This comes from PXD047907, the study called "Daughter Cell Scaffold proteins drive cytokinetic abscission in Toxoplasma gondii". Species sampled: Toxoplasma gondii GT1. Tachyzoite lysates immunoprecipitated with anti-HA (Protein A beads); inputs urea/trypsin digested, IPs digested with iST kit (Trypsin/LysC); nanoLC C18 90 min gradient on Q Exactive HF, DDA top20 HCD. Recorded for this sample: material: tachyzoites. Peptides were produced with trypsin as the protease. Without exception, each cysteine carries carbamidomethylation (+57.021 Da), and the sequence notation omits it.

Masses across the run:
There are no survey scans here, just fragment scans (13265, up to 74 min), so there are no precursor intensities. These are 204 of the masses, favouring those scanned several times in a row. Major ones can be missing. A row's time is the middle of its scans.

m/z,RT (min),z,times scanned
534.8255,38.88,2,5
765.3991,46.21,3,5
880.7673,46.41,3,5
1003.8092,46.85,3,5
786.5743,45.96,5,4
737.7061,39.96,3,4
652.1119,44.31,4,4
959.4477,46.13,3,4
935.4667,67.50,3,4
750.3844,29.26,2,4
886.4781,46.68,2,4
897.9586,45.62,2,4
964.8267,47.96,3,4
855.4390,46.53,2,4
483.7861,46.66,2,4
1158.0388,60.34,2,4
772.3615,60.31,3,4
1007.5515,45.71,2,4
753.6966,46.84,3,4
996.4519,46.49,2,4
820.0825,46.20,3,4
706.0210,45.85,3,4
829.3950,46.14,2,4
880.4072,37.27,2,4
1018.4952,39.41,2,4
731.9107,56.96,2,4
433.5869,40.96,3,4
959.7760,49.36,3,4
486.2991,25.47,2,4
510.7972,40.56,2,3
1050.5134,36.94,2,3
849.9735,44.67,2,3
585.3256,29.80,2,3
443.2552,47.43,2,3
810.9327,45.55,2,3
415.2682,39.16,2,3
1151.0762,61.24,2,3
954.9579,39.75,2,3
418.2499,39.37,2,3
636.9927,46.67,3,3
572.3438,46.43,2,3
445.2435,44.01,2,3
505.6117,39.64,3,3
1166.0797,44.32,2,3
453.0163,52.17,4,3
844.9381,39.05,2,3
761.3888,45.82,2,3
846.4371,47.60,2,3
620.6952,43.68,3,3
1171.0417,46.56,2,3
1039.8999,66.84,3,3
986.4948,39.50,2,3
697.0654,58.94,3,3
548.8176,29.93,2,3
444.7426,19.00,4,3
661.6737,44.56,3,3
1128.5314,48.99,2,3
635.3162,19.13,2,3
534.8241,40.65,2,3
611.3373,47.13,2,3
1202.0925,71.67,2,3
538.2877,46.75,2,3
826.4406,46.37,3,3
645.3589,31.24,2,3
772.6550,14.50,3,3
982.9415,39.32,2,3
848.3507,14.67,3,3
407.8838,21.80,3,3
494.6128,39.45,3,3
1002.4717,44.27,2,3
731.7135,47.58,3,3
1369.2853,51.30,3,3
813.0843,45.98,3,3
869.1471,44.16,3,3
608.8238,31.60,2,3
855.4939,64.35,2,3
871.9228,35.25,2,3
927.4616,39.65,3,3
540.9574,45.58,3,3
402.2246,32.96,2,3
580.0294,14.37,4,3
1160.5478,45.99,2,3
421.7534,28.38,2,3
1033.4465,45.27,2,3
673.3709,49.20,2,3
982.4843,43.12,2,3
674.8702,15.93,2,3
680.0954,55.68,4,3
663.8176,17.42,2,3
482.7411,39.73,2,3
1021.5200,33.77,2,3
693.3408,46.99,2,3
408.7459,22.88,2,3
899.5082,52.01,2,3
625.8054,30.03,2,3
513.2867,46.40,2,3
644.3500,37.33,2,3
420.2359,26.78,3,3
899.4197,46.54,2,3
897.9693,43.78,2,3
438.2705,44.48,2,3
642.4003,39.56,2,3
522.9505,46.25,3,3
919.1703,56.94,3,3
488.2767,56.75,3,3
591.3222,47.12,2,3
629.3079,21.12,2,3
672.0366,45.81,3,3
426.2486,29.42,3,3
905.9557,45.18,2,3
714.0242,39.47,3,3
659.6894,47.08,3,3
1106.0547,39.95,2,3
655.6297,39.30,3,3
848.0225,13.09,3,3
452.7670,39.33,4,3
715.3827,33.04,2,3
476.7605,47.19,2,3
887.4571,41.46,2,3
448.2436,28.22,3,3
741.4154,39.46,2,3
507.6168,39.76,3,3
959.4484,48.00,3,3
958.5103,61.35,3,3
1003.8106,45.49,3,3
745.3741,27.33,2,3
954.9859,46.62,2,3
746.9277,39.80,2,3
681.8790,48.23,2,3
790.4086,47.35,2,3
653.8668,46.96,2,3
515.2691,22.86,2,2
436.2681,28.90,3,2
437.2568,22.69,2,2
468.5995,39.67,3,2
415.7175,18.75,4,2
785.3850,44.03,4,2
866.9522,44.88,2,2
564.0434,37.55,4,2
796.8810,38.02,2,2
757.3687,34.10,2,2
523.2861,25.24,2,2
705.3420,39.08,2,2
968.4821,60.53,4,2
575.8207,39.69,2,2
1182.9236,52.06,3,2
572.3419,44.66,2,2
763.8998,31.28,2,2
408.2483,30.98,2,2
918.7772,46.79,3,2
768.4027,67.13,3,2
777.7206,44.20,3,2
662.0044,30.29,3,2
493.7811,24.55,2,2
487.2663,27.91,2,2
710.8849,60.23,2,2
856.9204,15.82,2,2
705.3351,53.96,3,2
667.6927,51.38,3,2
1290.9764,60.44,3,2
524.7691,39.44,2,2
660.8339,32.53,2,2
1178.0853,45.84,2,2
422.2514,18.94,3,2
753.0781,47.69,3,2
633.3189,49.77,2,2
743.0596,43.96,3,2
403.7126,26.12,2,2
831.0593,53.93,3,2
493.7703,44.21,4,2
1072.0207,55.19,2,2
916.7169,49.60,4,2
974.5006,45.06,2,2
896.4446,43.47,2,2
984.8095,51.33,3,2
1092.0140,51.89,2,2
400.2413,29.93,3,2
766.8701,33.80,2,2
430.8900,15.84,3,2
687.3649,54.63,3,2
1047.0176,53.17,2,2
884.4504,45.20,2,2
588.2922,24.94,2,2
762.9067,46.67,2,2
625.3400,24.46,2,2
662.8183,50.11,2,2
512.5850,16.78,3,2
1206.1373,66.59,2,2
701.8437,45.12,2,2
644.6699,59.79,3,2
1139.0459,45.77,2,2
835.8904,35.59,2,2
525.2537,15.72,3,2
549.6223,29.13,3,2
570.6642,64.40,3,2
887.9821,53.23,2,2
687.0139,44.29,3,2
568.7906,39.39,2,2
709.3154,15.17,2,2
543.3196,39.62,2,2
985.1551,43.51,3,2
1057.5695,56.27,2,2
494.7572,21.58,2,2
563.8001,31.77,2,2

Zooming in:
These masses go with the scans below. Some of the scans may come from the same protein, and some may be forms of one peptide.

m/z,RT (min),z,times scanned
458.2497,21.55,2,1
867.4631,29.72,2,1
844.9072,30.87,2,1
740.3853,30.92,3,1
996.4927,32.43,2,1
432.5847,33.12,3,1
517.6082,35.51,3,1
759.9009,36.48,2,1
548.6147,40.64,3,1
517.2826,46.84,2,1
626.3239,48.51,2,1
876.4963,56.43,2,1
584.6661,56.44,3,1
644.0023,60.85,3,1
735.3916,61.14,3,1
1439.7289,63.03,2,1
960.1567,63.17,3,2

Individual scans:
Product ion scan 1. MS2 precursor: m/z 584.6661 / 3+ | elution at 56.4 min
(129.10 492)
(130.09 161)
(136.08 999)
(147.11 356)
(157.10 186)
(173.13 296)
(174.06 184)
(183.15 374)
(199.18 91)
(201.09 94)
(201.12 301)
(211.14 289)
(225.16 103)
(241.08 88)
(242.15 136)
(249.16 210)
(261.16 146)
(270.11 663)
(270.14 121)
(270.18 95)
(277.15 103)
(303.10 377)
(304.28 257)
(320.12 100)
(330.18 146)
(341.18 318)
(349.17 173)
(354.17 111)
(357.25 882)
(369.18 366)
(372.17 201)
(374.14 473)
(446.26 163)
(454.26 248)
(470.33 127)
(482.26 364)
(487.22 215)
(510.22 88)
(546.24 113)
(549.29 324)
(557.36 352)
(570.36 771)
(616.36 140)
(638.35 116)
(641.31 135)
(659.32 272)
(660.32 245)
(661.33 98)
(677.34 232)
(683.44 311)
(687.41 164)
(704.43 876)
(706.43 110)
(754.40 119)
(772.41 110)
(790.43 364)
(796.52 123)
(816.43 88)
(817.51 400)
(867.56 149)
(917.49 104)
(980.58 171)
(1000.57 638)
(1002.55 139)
Assignment: ISSIEEIYLFSLPIK (very high)
From: Small ribosomal subunit protein uS5 (TGGT1_305520, A0A125YUG2)
Labelled peaks:
129.10	y1-H2O
130.09	y1-NH3
136.08	imm(Y)
147.11	y1
173.13	a2
201.12	b2
270.14	b3-H2O
270.18	y5-H2O++
354.17	internal-IEE-H2O
357.25	y3
372.17	internal-IEE
470.33	y4
557.36	y5
641.31	b6-H2O
659.32	b6
687.41	y6-NH3
704.43	y6
754.40	b7-H2O
772.41	b7
817.51	y7
980.58	y8

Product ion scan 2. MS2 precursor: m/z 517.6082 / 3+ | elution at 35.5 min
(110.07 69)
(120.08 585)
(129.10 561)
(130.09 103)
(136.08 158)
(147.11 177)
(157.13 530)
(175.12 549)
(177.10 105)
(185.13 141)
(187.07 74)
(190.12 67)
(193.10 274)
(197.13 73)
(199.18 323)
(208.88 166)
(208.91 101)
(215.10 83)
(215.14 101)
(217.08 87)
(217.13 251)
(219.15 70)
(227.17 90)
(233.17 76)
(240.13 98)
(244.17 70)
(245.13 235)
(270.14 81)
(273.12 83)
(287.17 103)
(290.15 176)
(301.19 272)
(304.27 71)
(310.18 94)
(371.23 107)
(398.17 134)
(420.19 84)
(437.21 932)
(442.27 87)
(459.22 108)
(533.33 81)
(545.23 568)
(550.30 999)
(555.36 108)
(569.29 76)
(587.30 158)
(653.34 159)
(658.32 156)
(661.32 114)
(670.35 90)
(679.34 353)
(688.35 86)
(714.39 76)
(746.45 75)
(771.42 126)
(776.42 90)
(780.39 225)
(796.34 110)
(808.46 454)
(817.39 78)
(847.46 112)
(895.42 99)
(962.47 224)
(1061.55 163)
Assignment: AIKELTDTELFDR (very high)
From: RNA recognition motif-containing protein (TGGT1_262620, A0A125YHM1)
Labelled peaks:
120.08	imm(F)
157.13	a2
175.12	y1
185.13	b2
197.13	internal-LT-H2O
215.14	internal-LT
217.08	internal-TD
273.12	y2-NH3
290.15	y2
371.23	internal-IKE
420.19	y3-NH3
437.21	y3
442.27	b4
550.30	y4
555.36	b5
679.34	y5
771.42	b7
780.39	y6
895.42	y7

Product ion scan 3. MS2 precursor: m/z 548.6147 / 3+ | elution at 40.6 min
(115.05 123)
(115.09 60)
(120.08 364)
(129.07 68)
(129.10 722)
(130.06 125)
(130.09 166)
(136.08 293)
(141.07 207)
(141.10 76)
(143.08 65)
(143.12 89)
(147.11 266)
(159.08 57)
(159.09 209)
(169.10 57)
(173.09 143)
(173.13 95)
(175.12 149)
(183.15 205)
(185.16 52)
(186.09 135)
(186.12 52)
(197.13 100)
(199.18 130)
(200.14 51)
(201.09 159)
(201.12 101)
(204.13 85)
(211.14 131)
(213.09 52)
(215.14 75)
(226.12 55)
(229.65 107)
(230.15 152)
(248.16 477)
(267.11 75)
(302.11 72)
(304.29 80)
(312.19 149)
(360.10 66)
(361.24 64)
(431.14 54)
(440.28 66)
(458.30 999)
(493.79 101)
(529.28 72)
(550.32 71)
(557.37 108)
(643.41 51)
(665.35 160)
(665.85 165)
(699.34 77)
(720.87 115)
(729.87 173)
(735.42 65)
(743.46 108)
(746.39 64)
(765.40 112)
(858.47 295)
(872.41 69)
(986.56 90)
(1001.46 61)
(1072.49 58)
Assignment: GGAEDDLKDWVPITK (very high)
From: Small ribosomal subunit protein uS5 (TGGT1_305520, A0A125YUG2)
Labelled peaks:
115.05	b2
129.07	internal-GA
129.10	y1-H2O
130.09	y1-NH3
147.11	y1
159.09	imm(W)
173.09	internal-AE-CO
183.15	internal-PI-CO
186.09	b3
197.13	internal-VP
201.09	internal-AE
211.14	internal-PI
215.14	internal-IT
229.65	y4++
230.15	y2-H2O
248.16	y2
302.11	internal-DW
312.19	internal-PIT
360.10	internal-EDD
361.24	y3
431.14	internal-AEDD
458.30	y4
493.79	y8++
529.28	internal-KDWV
550.32	y9++
557.37	y5
665.35	y11++
665.85	y11++ 13C
720.87	y12-H2O++
729.87	y12++
858.47	y7
986.56	y8

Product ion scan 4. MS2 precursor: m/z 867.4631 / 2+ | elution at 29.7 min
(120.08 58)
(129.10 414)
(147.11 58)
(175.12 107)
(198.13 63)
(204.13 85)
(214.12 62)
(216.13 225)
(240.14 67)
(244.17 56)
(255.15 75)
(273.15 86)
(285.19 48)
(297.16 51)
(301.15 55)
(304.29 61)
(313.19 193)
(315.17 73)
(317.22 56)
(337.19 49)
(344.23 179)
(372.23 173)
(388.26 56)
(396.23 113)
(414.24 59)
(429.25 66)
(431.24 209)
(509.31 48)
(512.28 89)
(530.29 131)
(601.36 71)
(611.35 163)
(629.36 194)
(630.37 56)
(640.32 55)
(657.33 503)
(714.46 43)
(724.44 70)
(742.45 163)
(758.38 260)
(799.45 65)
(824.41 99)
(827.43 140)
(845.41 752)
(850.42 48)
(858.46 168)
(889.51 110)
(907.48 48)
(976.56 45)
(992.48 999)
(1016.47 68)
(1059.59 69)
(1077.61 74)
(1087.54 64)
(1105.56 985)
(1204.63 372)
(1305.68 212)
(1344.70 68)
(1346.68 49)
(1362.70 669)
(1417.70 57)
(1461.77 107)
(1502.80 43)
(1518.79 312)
Assignment: SKGVGTVLFSTPEGAQR (very high)
From: RNA recognition motif-containing protein (TGGT1_262620, A0A125YHM1)
Labelled peaks:
120.08	imm(F)
175.12	y1
198.13	b2-H2O
214.12	internal-GVG
216.13	b2
255.15	b3-H2O
273.15	b3
285.19	internal-KGV
315.17	internal-GVGT
344.23	a4
372.23	b4
429.25	b5
431.24	y4
512.28	b6-H2O
530.29	b6
601.36	a7
611.35	b7-H2O
629.36	b7
657.33	y6
724.44	b8-H2O
742.45	b8
758.38	y7
845.41	y8
858.46	p-H2O++
889.51	b9
976.56	b10
992.48	y9
1059.59	b11-H2O
1105.56	y10
1204.63	y11
1305.68	y12
1344.70	y13-H2O
1362.70	y13
1461.77	y14
1518.79	y15

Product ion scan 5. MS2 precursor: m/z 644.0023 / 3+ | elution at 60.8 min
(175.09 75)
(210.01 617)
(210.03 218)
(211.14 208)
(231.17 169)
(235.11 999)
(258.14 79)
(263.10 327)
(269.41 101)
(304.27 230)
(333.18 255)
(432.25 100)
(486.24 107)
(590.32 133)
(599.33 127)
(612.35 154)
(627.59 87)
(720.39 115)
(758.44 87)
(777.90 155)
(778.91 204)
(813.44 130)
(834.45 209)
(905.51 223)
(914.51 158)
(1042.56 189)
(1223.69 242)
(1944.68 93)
Assignment: DFLDFLHHFVNLVGEK (very high)
From: Dynein heavy chain, cytoplasmic (TGGT1_294550, S7VWW7)
Labelled peaks:
235.11	a2
258.14	y2-H2O
263.10	b2
333.18	y3
590.32	y10++
720.39	y12++
758.44	y7
777.90	y13++
834.45	y14++
905.51	y8
1042.56	y9

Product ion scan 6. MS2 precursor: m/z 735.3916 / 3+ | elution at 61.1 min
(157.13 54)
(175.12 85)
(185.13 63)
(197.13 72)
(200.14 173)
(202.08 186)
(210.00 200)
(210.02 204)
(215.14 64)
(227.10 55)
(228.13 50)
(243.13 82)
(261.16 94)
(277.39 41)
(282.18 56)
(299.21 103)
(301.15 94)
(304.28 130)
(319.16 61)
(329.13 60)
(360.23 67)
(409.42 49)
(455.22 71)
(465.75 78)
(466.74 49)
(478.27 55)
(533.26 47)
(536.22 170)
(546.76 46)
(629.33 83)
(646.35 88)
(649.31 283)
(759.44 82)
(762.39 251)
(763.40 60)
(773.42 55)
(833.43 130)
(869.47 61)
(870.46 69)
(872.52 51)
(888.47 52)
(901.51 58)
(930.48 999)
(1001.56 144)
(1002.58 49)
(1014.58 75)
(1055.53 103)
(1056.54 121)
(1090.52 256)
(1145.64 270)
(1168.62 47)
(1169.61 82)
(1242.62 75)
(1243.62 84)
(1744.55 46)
Assignment: IALSNFLLEICPALLNCSR (very high)
From: Dynein heavy chain, cytoplasmic (TGGT1_294550, S7VWW7)
Labelled peaks:
157.13	a2
175.12	y1
185.13	b2
200.14	internal-LN-CO
202.08	internal-SN
215.14	internal-LE-CO
228.13	internal-LN
243.13	internal-LE
261.16	internal-FL
282.18	internal-PAL
329.13	internal-CPA
465.75	y8++
536.22	y4
629.33	b6-NH3
646.35	b6
649.31	y5
759.44	b7
762.39	y6
833.43	y7
872.52	b8
930.48	y8
1001.56	b9
1090.52	y9

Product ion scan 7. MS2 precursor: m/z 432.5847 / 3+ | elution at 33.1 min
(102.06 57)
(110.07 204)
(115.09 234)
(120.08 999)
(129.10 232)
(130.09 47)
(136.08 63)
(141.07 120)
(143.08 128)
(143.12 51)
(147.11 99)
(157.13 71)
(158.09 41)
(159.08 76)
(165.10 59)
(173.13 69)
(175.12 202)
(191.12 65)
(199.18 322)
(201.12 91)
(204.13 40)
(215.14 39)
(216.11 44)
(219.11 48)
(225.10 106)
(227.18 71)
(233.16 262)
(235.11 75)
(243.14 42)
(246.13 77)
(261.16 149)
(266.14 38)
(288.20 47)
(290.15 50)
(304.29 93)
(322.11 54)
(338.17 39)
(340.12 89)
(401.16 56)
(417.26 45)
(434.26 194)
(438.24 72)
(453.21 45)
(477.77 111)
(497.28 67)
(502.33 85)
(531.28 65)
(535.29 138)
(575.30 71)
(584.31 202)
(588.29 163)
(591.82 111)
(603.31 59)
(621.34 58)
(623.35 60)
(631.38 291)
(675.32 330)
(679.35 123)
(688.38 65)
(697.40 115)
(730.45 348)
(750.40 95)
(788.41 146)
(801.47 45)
Assignment: LLDSHVETILR (very high)
From: Dynein heavy chain, cytoplasmic (TGGT1_294550, S7VWW7)
Labelled peaks:
102.06	imm(E)
110.07	imm(H)
158.09	y1-NH3
175.12	y1
199.18	a2
227.18	b2
288.20	y2
322.11	internal-DSH-H2O
340.12	internal-DSH
434.26	y7++
453.21	internal-LDSH
477.77	y8++
502.33	y4
535.29	y9++
591.82	y10++
631.38	y5
730.45	y6

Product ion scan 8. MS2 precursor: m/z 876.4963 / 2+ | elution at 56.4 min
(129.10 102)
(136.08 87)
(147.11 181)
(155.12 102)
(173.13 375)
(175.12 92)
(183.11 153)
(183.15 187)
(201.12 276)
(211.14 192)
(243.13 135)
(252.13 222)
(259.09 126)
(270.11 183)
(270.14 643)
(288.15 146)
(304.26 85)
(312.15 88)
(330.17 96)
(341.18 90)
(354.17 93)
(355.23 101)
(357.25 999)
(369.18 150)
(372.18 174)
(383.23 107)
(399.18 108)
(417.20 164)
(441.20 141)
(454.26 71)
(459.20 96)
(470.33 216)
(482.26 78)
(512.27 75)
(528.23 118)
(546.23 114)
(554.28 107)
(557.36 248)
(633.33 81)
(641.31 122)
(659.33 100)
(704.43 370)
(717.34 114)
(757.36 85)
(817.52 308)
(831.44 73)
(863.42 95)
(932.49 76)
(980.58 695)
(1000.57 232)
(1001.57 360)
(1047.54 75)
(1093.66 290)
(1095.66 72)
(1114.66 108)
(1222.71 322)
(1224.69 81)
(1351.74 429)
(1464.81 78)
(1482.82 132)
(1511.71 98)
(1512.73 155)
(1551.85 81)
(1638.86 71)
The same neutral mass as scan 1, at another charge and at about the same time. Shared peaks include scan 1's b6, y1, y3, y4, y5, y6, y7 and y8.
Assignment: ISSIEEIYLFSLPIK (very high)
From: Small ribosomal subunit protein uS5 (TGGT1_305520, A0A125YUG2)
Labelled peaks:
129.10	y1-H2O
136.08	imm(Y)
147.11	y1
173.13	a2
183.11	b2-H2O
183.15	internal-LP-CO
201.12	b2
211.14	internal-LP
243.13	internal-IE
259.09	internal-EE
270.14	b3-H2O
288.15	b3
312.15	internal-SIE-H2O
330.17	internal-SIE
354.17	internal-IEE-H2O
357.25	y3
372.18	internal-IEE
383.23	b4-H2O
417.20	internal-SSIE
470.33	y4
512.27	b5-H2O
557.36	y5
641.31	b6-H2O
659.33	b6
704.43	y6
817.52	y7
980.58	y8
1093.66	y9
1222.71	y10
1351.74	y11

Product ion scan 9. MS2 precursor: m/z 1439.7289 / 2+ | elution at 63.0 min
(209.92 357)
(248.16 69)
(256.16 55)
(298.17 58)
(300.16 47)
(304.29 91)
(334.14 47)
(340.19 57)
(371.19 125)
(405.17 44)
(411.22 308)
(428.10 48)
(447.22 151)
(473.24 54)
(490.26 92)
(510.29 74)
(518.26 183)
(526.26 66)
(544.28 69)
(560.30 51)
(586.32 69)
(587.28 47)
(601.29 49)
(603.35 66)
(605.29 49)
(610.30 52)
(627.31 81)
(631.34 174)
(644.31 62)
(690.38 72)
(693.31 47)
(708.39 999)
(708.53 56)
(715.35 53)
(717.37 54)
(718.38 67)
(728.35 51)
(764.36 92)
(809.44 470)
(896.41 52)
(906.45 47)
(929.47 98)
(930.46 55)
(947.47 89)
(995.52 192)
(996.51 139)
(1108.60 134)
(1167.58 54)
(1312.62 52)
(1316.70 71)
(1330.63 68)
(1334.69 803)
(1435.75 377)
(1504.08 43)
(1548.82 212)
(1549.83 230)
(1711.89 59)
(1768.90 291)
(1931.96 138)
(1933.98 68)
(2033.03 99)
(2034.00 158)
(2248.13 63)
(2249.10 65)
Assignment: ALFDALSQTYGYLTPELWTPTVYTK (very high)
From: Small ribosomal subunit protein uS5 (TGGT1_305520, A0A125YUG2)
Labelled peaks:
248.16	y2
298.17	internal-PTV
300.16	internal-DAL
334.14	internal-FDA
340.19	internal-PEL
411.22	y3
447.22	b4
490.26	a5
510.29	y4
518.26	b5
526.26	internal-PELW
603.35	a6
627.31	internal-PELWT
631.34	b6
690.38	y6-H2O
708.39	y6
718.38	b7
809.44	y7
929.47	b9-H2O
930.46	b9-NH3
947.47	b9
995.52	y8
1108.60	y9
1167.58	b11
1312.62	b12-H2O
1316.70	y11-H2O
1330.63	b12
1334.69	y11
1435.75	y12
1548.82	y13
1549.83	y13 13C
1711.89	y14
1768.90	y15
1931.96	y16
2033.03	y17
2248.13	y19

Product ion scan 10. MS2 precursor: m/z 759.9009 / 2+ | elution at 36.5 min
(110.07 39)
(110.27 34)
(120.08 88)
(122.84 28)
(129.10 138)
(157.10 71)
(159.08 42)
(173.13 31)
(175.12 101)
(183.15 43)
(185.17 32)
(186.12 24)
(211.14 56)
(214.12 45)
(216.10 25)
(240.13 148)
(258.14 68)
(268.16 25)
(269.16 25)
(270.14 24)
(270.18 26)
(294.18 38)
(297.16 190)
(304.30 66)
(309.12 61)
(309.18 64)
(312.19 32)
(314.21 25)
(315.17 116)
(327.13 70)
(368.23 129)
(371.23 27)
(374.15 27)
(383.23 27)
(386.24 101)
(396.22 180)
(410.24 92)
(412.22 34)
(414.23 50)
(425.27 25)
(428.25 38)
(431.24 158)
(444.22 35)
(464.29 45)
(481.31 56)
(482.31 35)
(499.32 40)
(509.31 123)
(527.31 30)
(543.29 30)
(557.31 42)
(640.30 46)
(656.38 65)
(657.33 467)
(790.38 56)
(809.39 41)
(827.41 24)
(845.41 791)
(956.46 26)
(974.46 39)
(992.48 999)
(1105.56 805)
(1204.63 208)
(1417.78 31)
Against scan 4, the neutral mass is about 215.12 Da lighter. The peaks in common include scan 4's y1, y4, y6, y8, y9, y10 and y11. Shifted by that mass: that scan's b4 to 157.10 (b2 here), b6 to 315.17 (b4 here), b7 to 414.23 (b5 here).
Assignment: GVGTVLFSTPEGAQR (very high)
From: RNA recognition motif-containing protein (TGGT1_262620, A0A125YHM1)
Labelled peaks:
120.08	imm(F)
129.10	a2
157.10	b2
159.08	internal-GT
175.12	y1
186.12	a3
214.12	b3
240.13	internal-VGT-H2O
258.14	internal-VGT
297.16	b4-H2O
314.21	internal-TVL
315.17	b4
371.23	internal-GTVL
386.24	a5
396.22	b5-H2O
414.23	b5
431.24	y4
509.31	b6-H2O
640.30	y6-NH3
656.38	b7-H2O
657.33	y6
827.41	y8-H2O
845.41	y8
992.48	y9
1105.56	y10
1204.63	y11

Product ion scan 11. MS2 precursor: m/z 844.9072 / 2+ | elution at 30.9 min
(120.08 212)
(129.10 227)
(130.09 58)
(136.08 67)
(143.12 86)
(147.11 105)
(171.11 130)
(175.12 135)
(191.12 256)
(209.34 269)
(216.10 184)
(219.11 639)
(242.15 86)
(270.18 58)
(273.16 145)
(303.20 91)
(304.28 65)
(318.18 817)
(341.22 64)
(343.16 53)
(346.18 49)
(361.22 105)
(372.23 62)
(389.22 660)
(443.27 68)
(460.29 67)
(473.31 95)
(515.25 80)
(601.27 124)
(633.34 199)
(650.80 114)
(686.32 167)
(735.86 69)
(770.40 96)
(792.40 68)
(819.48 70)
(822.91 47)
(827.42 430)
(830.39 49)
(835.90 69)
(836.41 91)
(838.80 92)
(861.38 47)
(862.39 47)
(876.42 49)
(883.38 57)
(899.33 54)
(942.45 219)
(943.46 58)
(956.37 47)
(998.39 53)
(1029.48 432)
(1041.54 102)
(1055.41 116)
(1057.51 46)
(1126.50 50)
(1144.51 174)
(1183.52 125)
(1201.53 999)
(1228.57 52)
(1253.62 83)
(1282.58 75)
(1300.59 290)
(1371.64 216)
Assignment: AFVAVGDSN(deam)GHCGLGVK (very high)
From: Small ribosomal subunit protein uS5 (TGGT1_305520, A0A125YUG2)
Labelled peaks:
120.08	imm(F)
129.10	y1-H2O
130.09	y1-NH3
143.12	internal-VA-CO
147.11	y1
171.11	internal-VA
191.12	a2
219.11	b2
270.18	internal-VAV
303.20	y3
318.18	b3
343.16	internal-AVGD
361.22	a4
389.22	b4
473.31	y5
515.25	y10++
601.27	y12++
633.34	y6
650.80	y13++
686.32	y14++
735.86	y15++
770.40	y7
827.42	y8
835.90	p-H2O++
836.41	p-H2O++ 13C
862.39	b9
942.45	y9
1029.48	y10
1126.50	y11-H2O
1144.51	y11
1183.52	y12-H2O
1201.53	y12
1282.58	y13-H2O
1300.59	y13
1371.64	y14

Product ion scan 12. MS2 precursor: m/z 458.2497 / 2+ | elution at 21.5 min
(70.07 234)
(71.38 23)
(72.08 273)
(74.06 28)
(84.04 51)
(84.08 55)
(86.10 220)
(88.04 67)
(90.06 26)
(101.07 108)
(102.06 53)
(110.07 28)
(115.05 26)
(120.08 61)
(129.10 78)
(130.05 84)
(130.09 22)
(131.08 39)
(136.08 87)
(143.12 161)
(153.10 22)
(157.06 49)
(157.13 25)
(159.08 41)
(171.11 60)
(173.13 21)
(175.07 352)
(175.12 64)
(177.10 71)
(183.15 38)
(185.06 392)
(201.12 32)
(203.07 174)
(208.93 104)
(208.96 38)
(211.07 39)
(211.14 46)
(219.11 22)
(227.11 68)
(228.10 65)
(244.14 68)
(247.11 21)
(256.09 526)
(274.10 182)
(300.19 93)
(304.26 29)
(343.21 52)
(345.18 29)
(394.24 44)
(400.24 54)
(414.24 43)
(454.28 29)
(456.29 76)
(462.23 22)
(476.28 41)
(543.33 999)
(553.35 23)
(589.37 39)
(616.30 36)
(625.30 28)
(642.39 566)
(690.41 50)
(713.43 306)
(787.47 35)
Assignment: DSAVSRPLA (very high)
From: Small ribosomal subunit protein uS5 (TGGT1_305520, A0A125YUG2)
Labelled peaks:
70.07	imm(P)
72.08	imm(V)
86.10	imm(L/I)
88.04	a1
90.06	y1
131.08	internal-SA-CO
143.12	internal-AV-CO
159.08	internal-SA
171.11	internal-AV
175.07	a2
183.15	internal-PL-CO
185.06	b2-H2O
203.07	b2
211.14	internal-PL
244.14	internal-SR
256.09	b3-H2O
274.10	b3
300.19	y3
343.21	internal-VSR
345.18	internal-SAVS
414.24	internal-AVSR
454.28	internal-SRPL
456.29	y4
543.33	y5
616.30	b6
642.39	y6
713.43	y7

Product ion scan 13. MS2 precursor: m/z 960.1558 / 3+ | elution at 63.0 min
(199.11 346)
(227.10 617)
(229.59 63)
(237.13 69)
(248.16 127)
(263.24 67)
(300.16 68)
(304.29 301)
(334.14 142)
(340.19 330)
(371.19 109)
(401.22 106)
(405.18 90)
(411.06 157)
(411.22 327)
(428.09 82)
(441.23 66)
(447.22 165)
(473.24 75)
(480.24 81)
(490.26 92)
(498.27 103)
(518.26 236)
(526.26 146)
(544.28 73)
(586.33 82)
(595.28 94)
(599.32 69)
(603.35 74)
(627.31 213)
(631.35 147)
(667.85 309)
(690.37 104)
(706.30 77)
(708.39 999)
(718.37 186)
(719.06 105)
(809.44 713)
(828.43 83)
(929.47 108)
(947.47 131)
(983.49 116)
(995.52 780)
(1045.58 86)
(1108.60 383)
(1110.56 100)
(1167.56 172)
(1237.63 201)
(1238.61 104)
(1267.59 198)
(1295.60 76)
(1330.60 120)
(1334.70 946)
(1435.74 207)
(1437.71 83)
The same neutral mass as scan 9, at another charge and at about the same time. The peaks in common include scan 9's y2, y3, y6, y7, y8, y9, y11 and y12.
Assignment: ALFDALSQTYGYLTPELWTPTVYTK (very high)
From: Small ribosomal subunit protein uS5 (TGGT1_305520, A0A125YUG2)
Labelled peaks:
199.11	internal-TP
227.10	internal-PE
248.16	y2
334.14	internal-FDA
340.19	internal-PEL
401.22	internal-LWT
411.22	y3
447.22	b4
490.26	a5
498.27	y8++
518.26	b5
526.26	internal-PELW
603.35	a6
627.31	internal-PELWT
631.35	b6
667.85	y11++
690.37	y6-H2O
708.39	y6
718.37	b7
809.44	y7
828.43	b8-H2O
929.47	b9-H2O
947.47	b9
995.52	y8
1108.60	y9
1110.56	b10
1167.56	b11
1237.63	y10
1334.70	y11
1435.74	y12

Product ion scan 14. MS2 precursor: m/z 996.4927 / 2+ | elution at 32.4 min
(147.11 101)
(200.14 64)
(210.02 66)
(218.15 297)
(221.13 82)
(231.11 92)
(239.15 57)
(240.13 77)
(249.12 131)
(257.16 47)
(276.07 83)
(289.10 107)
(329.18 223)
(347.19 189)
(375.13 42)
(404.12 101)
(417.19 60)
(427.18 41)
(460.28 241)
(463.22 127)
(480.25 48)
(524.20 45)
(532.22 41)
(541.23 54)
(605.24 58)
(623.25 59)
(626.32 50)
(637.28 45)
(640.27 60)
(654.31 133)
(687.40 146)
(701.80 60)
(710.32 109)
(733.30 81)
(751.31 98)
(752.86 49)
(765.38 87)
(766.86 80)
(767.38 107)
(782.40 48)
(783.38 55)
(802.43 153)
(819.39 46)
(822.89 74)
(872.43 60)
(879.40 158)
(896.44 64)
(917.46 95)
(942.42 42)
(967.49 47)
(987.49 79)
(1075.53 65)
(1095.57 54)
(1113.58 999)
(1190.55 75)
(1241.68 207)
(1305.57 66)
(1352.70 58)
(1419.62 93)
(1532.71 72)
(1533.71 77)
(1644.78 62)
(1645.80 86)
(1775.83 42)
Assignment: FTVDCQKPVDDNIIEAK (very high)
From: Large ribosomal subunit protein eL22 (TGGT1_239760, A0A125YT45)
Labelled peaks:
147.11	y1
200.14	y2-H2O
218.15	y2
221.13	a2
231.11	b2-H2O
249.12	b2
257.16	internal-QK
276.07	internal-DC
289.10	internal-CQ
329.18	y3-H2O
347.19	y3
375.13	internal-VDC
404.12	internal-DCQ
417.19	internal-CQK
427.18	internal-PVDD
460.28	y4
463.22	b4
541.23	internal-PVDDN
605.24	b5-H2O
623.25	b5
654.31	internal-PVDDNI
687.40	y6
701.80	b12-NH3++
710.32	b12++
733.30	b6-H2O
751.31	b6
765.38	y13++
766.86	b13++
802.43	y7
822.89	y14++
872.43	y15++
879.40	b7
917.46	y8
987.49	p-H2O++
1075.53	b9
1095.57	y10-H2O
1113.58	y10
1190.55	b10
1241.68	y11
1305.57	b11
1352.70	y12-NH3
1419.62	b12
1532.71	b13
1533.71	b13 13C
1644.78	y14
1645.80	b14

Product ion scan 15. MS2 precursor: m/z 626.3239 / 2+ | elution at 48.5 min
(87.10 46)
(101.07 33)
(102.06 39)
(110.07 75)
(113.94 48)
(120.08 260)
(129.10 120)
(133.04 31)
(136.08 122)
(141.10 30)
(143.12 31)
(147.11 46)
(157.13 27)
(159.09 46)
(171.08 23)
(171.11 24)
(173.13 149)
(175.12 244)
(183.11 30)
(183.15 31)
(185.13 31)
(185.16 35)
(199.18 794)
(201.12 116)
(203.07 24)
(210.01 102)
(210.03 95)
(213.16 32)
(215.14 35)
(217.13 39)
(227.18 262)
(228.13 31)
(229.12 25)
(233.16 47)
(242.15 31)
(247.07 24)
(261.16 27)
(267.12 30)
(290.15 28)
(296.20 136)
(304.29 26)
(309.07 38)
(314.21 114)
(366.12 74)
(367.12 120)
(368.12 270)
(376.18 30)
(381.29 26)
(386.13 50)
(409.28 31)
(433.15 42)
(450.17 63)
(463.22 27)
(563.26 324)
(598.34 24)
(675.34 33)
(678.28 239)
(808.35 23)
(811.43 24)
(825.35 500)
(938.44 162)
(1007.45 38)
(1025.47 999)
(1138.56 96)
Assignment: IISLFDLCDR (very high)
From: Dynein heavy chain, cytoplasmic (TGGT1_294550, S7VWW7)
Labelled peaks:
120.08	imm(F)
133.04	imm(C(cam))
173.13	internal-IS-CO
175.12	y1
183.11	internal-IS-H2O
199.18	a2
201.12	internal-IS
227.18	b2
229.12	internal-DL
233.16	internal-LF-CO
261.16	internal-LF
290.15	y2
296.20	b3-H2O
314.21	b3
376.18	internal-LFD
409.28	b4-H2O
433.15	y3-NH3
450.17	y3
463.22	internal-SLFD
563.26	y4
678.28	y5
825.35	y6
938.44	y7
1007.45	y8-H2O
1025.47	y8
1138.56	y9

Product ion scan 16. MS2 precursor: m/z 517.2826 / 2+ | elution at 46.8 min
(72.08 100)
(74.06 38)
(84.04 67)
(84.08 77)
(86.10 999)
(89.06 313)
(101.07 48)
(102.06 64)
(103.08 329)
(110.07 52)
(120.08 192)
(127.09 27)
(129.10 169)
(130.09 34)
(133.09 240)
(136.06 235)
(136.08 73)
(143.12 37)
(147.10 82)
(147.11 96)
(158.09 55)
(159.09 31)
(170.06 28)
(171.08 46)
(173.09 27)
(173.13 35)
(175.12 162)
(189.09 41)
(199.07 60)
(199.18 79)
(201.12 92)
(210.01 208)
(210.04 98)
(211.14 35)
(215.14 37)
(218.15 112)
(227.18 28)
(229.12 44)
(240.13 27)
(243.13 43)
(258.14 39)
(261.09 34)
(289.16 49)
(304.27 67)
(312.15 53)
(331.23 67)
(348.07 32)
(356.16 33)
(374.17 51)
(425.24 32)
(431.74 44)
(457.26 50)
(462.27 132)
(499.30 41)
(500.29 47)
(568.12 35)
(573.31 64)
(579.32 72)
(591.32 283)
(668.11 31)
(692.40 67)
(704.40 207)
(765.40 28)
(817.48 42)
Assignment: ESLLEMLAK (very high)
From: Dynein heavy chain, cytoplasmic (TGGT1_294550, S7VWW7)
Labelled peaks:
84.04	imm(E-H2O)
84.08	imm(K-NH3)
86.10	imm(L/I)
102.06	a1
129.10	y1-H2O
130.09	y1-NH3
147.11	y1
189.09	a2
199.07	b2-H2O
201.12	y2-NH3
218.15	y2
312.15	b3-H2O
331.23	y3
356.16	internal-LEM-H2O
374.17	internal-LEM
425.24	b4-H2O
462.27	y4
573.31	y5-H2O
591.32	y5
704.40	y6
817.48	y7

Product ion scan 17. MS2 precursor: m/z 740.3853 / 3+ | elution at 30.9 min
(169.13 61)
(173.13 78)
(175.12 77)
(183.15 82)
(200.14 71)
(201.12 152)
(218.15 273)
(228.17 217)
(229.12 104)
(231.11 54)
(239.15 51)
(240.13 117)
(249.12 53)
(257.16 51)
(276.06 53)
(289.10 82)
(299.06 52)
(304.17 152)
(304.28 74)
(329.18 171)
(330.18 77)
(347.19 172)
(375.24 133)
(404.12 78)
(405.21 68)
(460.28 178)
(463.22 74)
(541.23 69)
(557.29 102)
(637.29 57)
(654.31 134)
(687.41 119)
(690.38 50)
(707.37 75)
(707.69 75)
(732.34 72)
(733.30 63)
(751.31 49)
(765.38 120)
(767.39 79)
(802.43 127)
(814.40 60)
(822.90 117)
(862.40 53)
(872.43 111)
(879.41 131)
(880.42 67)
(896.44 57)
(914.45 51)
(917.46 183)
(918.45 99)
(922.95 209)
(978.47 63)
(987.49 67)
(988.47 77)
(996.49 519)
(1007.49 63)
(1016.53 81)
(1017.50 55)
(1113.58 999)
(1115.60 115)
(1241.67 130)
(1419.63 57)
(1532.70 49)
Compared with scan 14, the neutral mass is about 227.16 Da heavier. Recurring here: scan 14's y6, y7, y8, y10, y11, y13++, y14++ and y15++. Moved by the same mass: scan 14's b4 to 690.38 (b6 here), b6 to 978.47 (b8 here).
Assignment: VKFTVDCQKPVDDNIIEAK (very high)
From: Large ribosomal subunit protein eL22 (TGGT1_239760, A0A125YT45)
Labelled peaks:
200.14	y2-H2O
201.12	y2-NH3
218.15	y2
228.17	b2
231.11	internal-FT-H2O
249.12	internal-FT
257.16	internal-QK
276.06	internal-DC
289.10	internal-CQ
329.18	y3-H2O
347.19	y3
375.24	b3
404.12	internal-DCQ
460.28	y4
541.23	internal-PVDDN
557.29	y10++
654.31	internal-PVDDNI
687.41	y6
690.38	b6
765.38	y13++
802.43	y7
814.40	y14-NH3++
822.90	y14++
872.43	y15++
914.45	y16-NH3++
917.46	y8
922.95	y16++
978.47	b8
987.49	y17-H2O++
996.49	y17++
1016.53	y9
1113.58	y10
1241.67	y11

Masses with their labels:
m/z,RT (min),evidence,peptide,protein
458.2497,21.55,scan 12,DSAVSRPLA,Small ribosomal subunit protein uS5 (A0A125YUG2)
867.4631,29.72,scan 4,SKGVGTVLFSTPEGAQR,RNA recognition motif-containing protein (A0A125YHM1)
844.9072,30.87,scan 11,AFVAVGDSN(deam)GHCGLGVK,Small ribosomal subunit protein uS5 (A0A125YUG2)
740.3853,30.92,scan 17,VKFTVDCQKPVDDNIIEAK,Large ribosomal subunit protein eL22 (A0A125YT45)
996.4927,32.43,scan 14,FTVDCQKPVDDNIIEAK,Large ribosomal subunit protein eL22 (A0A125YT45)
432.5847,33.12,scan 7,LLDSHVETILR,"Dynein heavy chain, cytoplasmic (S7VWW7)"
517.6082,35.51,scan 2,AIKELTDTELFDR,RNA recognition motif-containing protein (A0A125YHM1)
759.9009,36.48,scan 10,GVGTVLFSTPEGAQR,RNA recognition motif-containing protein (A0A125YHM1)
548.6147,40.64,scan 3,GGAEDDLKDWVPITK,Small ribosomal subunit protein uS5 (A0A125YUG2)
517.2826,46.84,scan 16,ESLLEMLAK,"Dynein heavy chain, cytoplasmic (S7VWW7)"
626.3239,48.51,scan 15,IISLFDLCDR,"Dynein heavy chain, cytoplasmic (S7VWW7)"
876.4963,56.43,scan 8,ISSIEEIYLFSLPIK,Small ribosomal subunit protein uS5 (A0A125YUG2)
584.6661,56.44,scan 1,ISSIEEIYLFSLPIK,Small ribosomal subunit protein uS5 (A0A125YUG2)
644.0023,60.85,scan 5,DFLDFLHHFVNLVGEK,"Dynein heavy chain, cytoplasmic (S7VWW7)"
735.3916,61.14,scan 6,IALSNFLLEICPALLNCSR,"Dynein heavy chain, cytoplasmic (S7VWW7)"
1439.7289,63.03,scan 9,ALFDALSQTYGYLTPELWTPTVYTK,Small ribosomal subunit protein uS5 (A0A125YUG2)
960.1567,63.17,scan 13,ALFDALSQTYGYLTPELWTPTVYTK,Small ribosomal subunit protein uS5 (A0A125YUG2)

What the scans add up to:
- Scans 1, 3, 8, 9, 11, 12 and 13: 5 peptides of Small ribosomal subunit protein uS5 (TGGT1_305520, A0A125YUG2). These scans cover residues 28-42, 52-66, 108-124, 221-245 and 261-269 of its 269 residues.
- Scans 2, 4 and 10: 3 peptides of RNA recognition motif-containing protein (TGGT1_262620, A0A125YHM1). These scans cover residues 78-90 and 254-270 of its 293 residues.
- Scans 5, 6, 7, 15 and 16: 5 peptides of Dynein heavy chain, cytoplasmic (TGGT1_294550, S7VWW7). These scans cover residues 6-24, 911-919, 941-951, 2149-2158 and 3361-3376 of its 4974 residues.
- Scans 14 and 17: 2 peptides of Large ribosomal subunit protein eL22 (TGGT1_239760, A0A125YT45). These scans cover residues 28-46 of its 133 residues.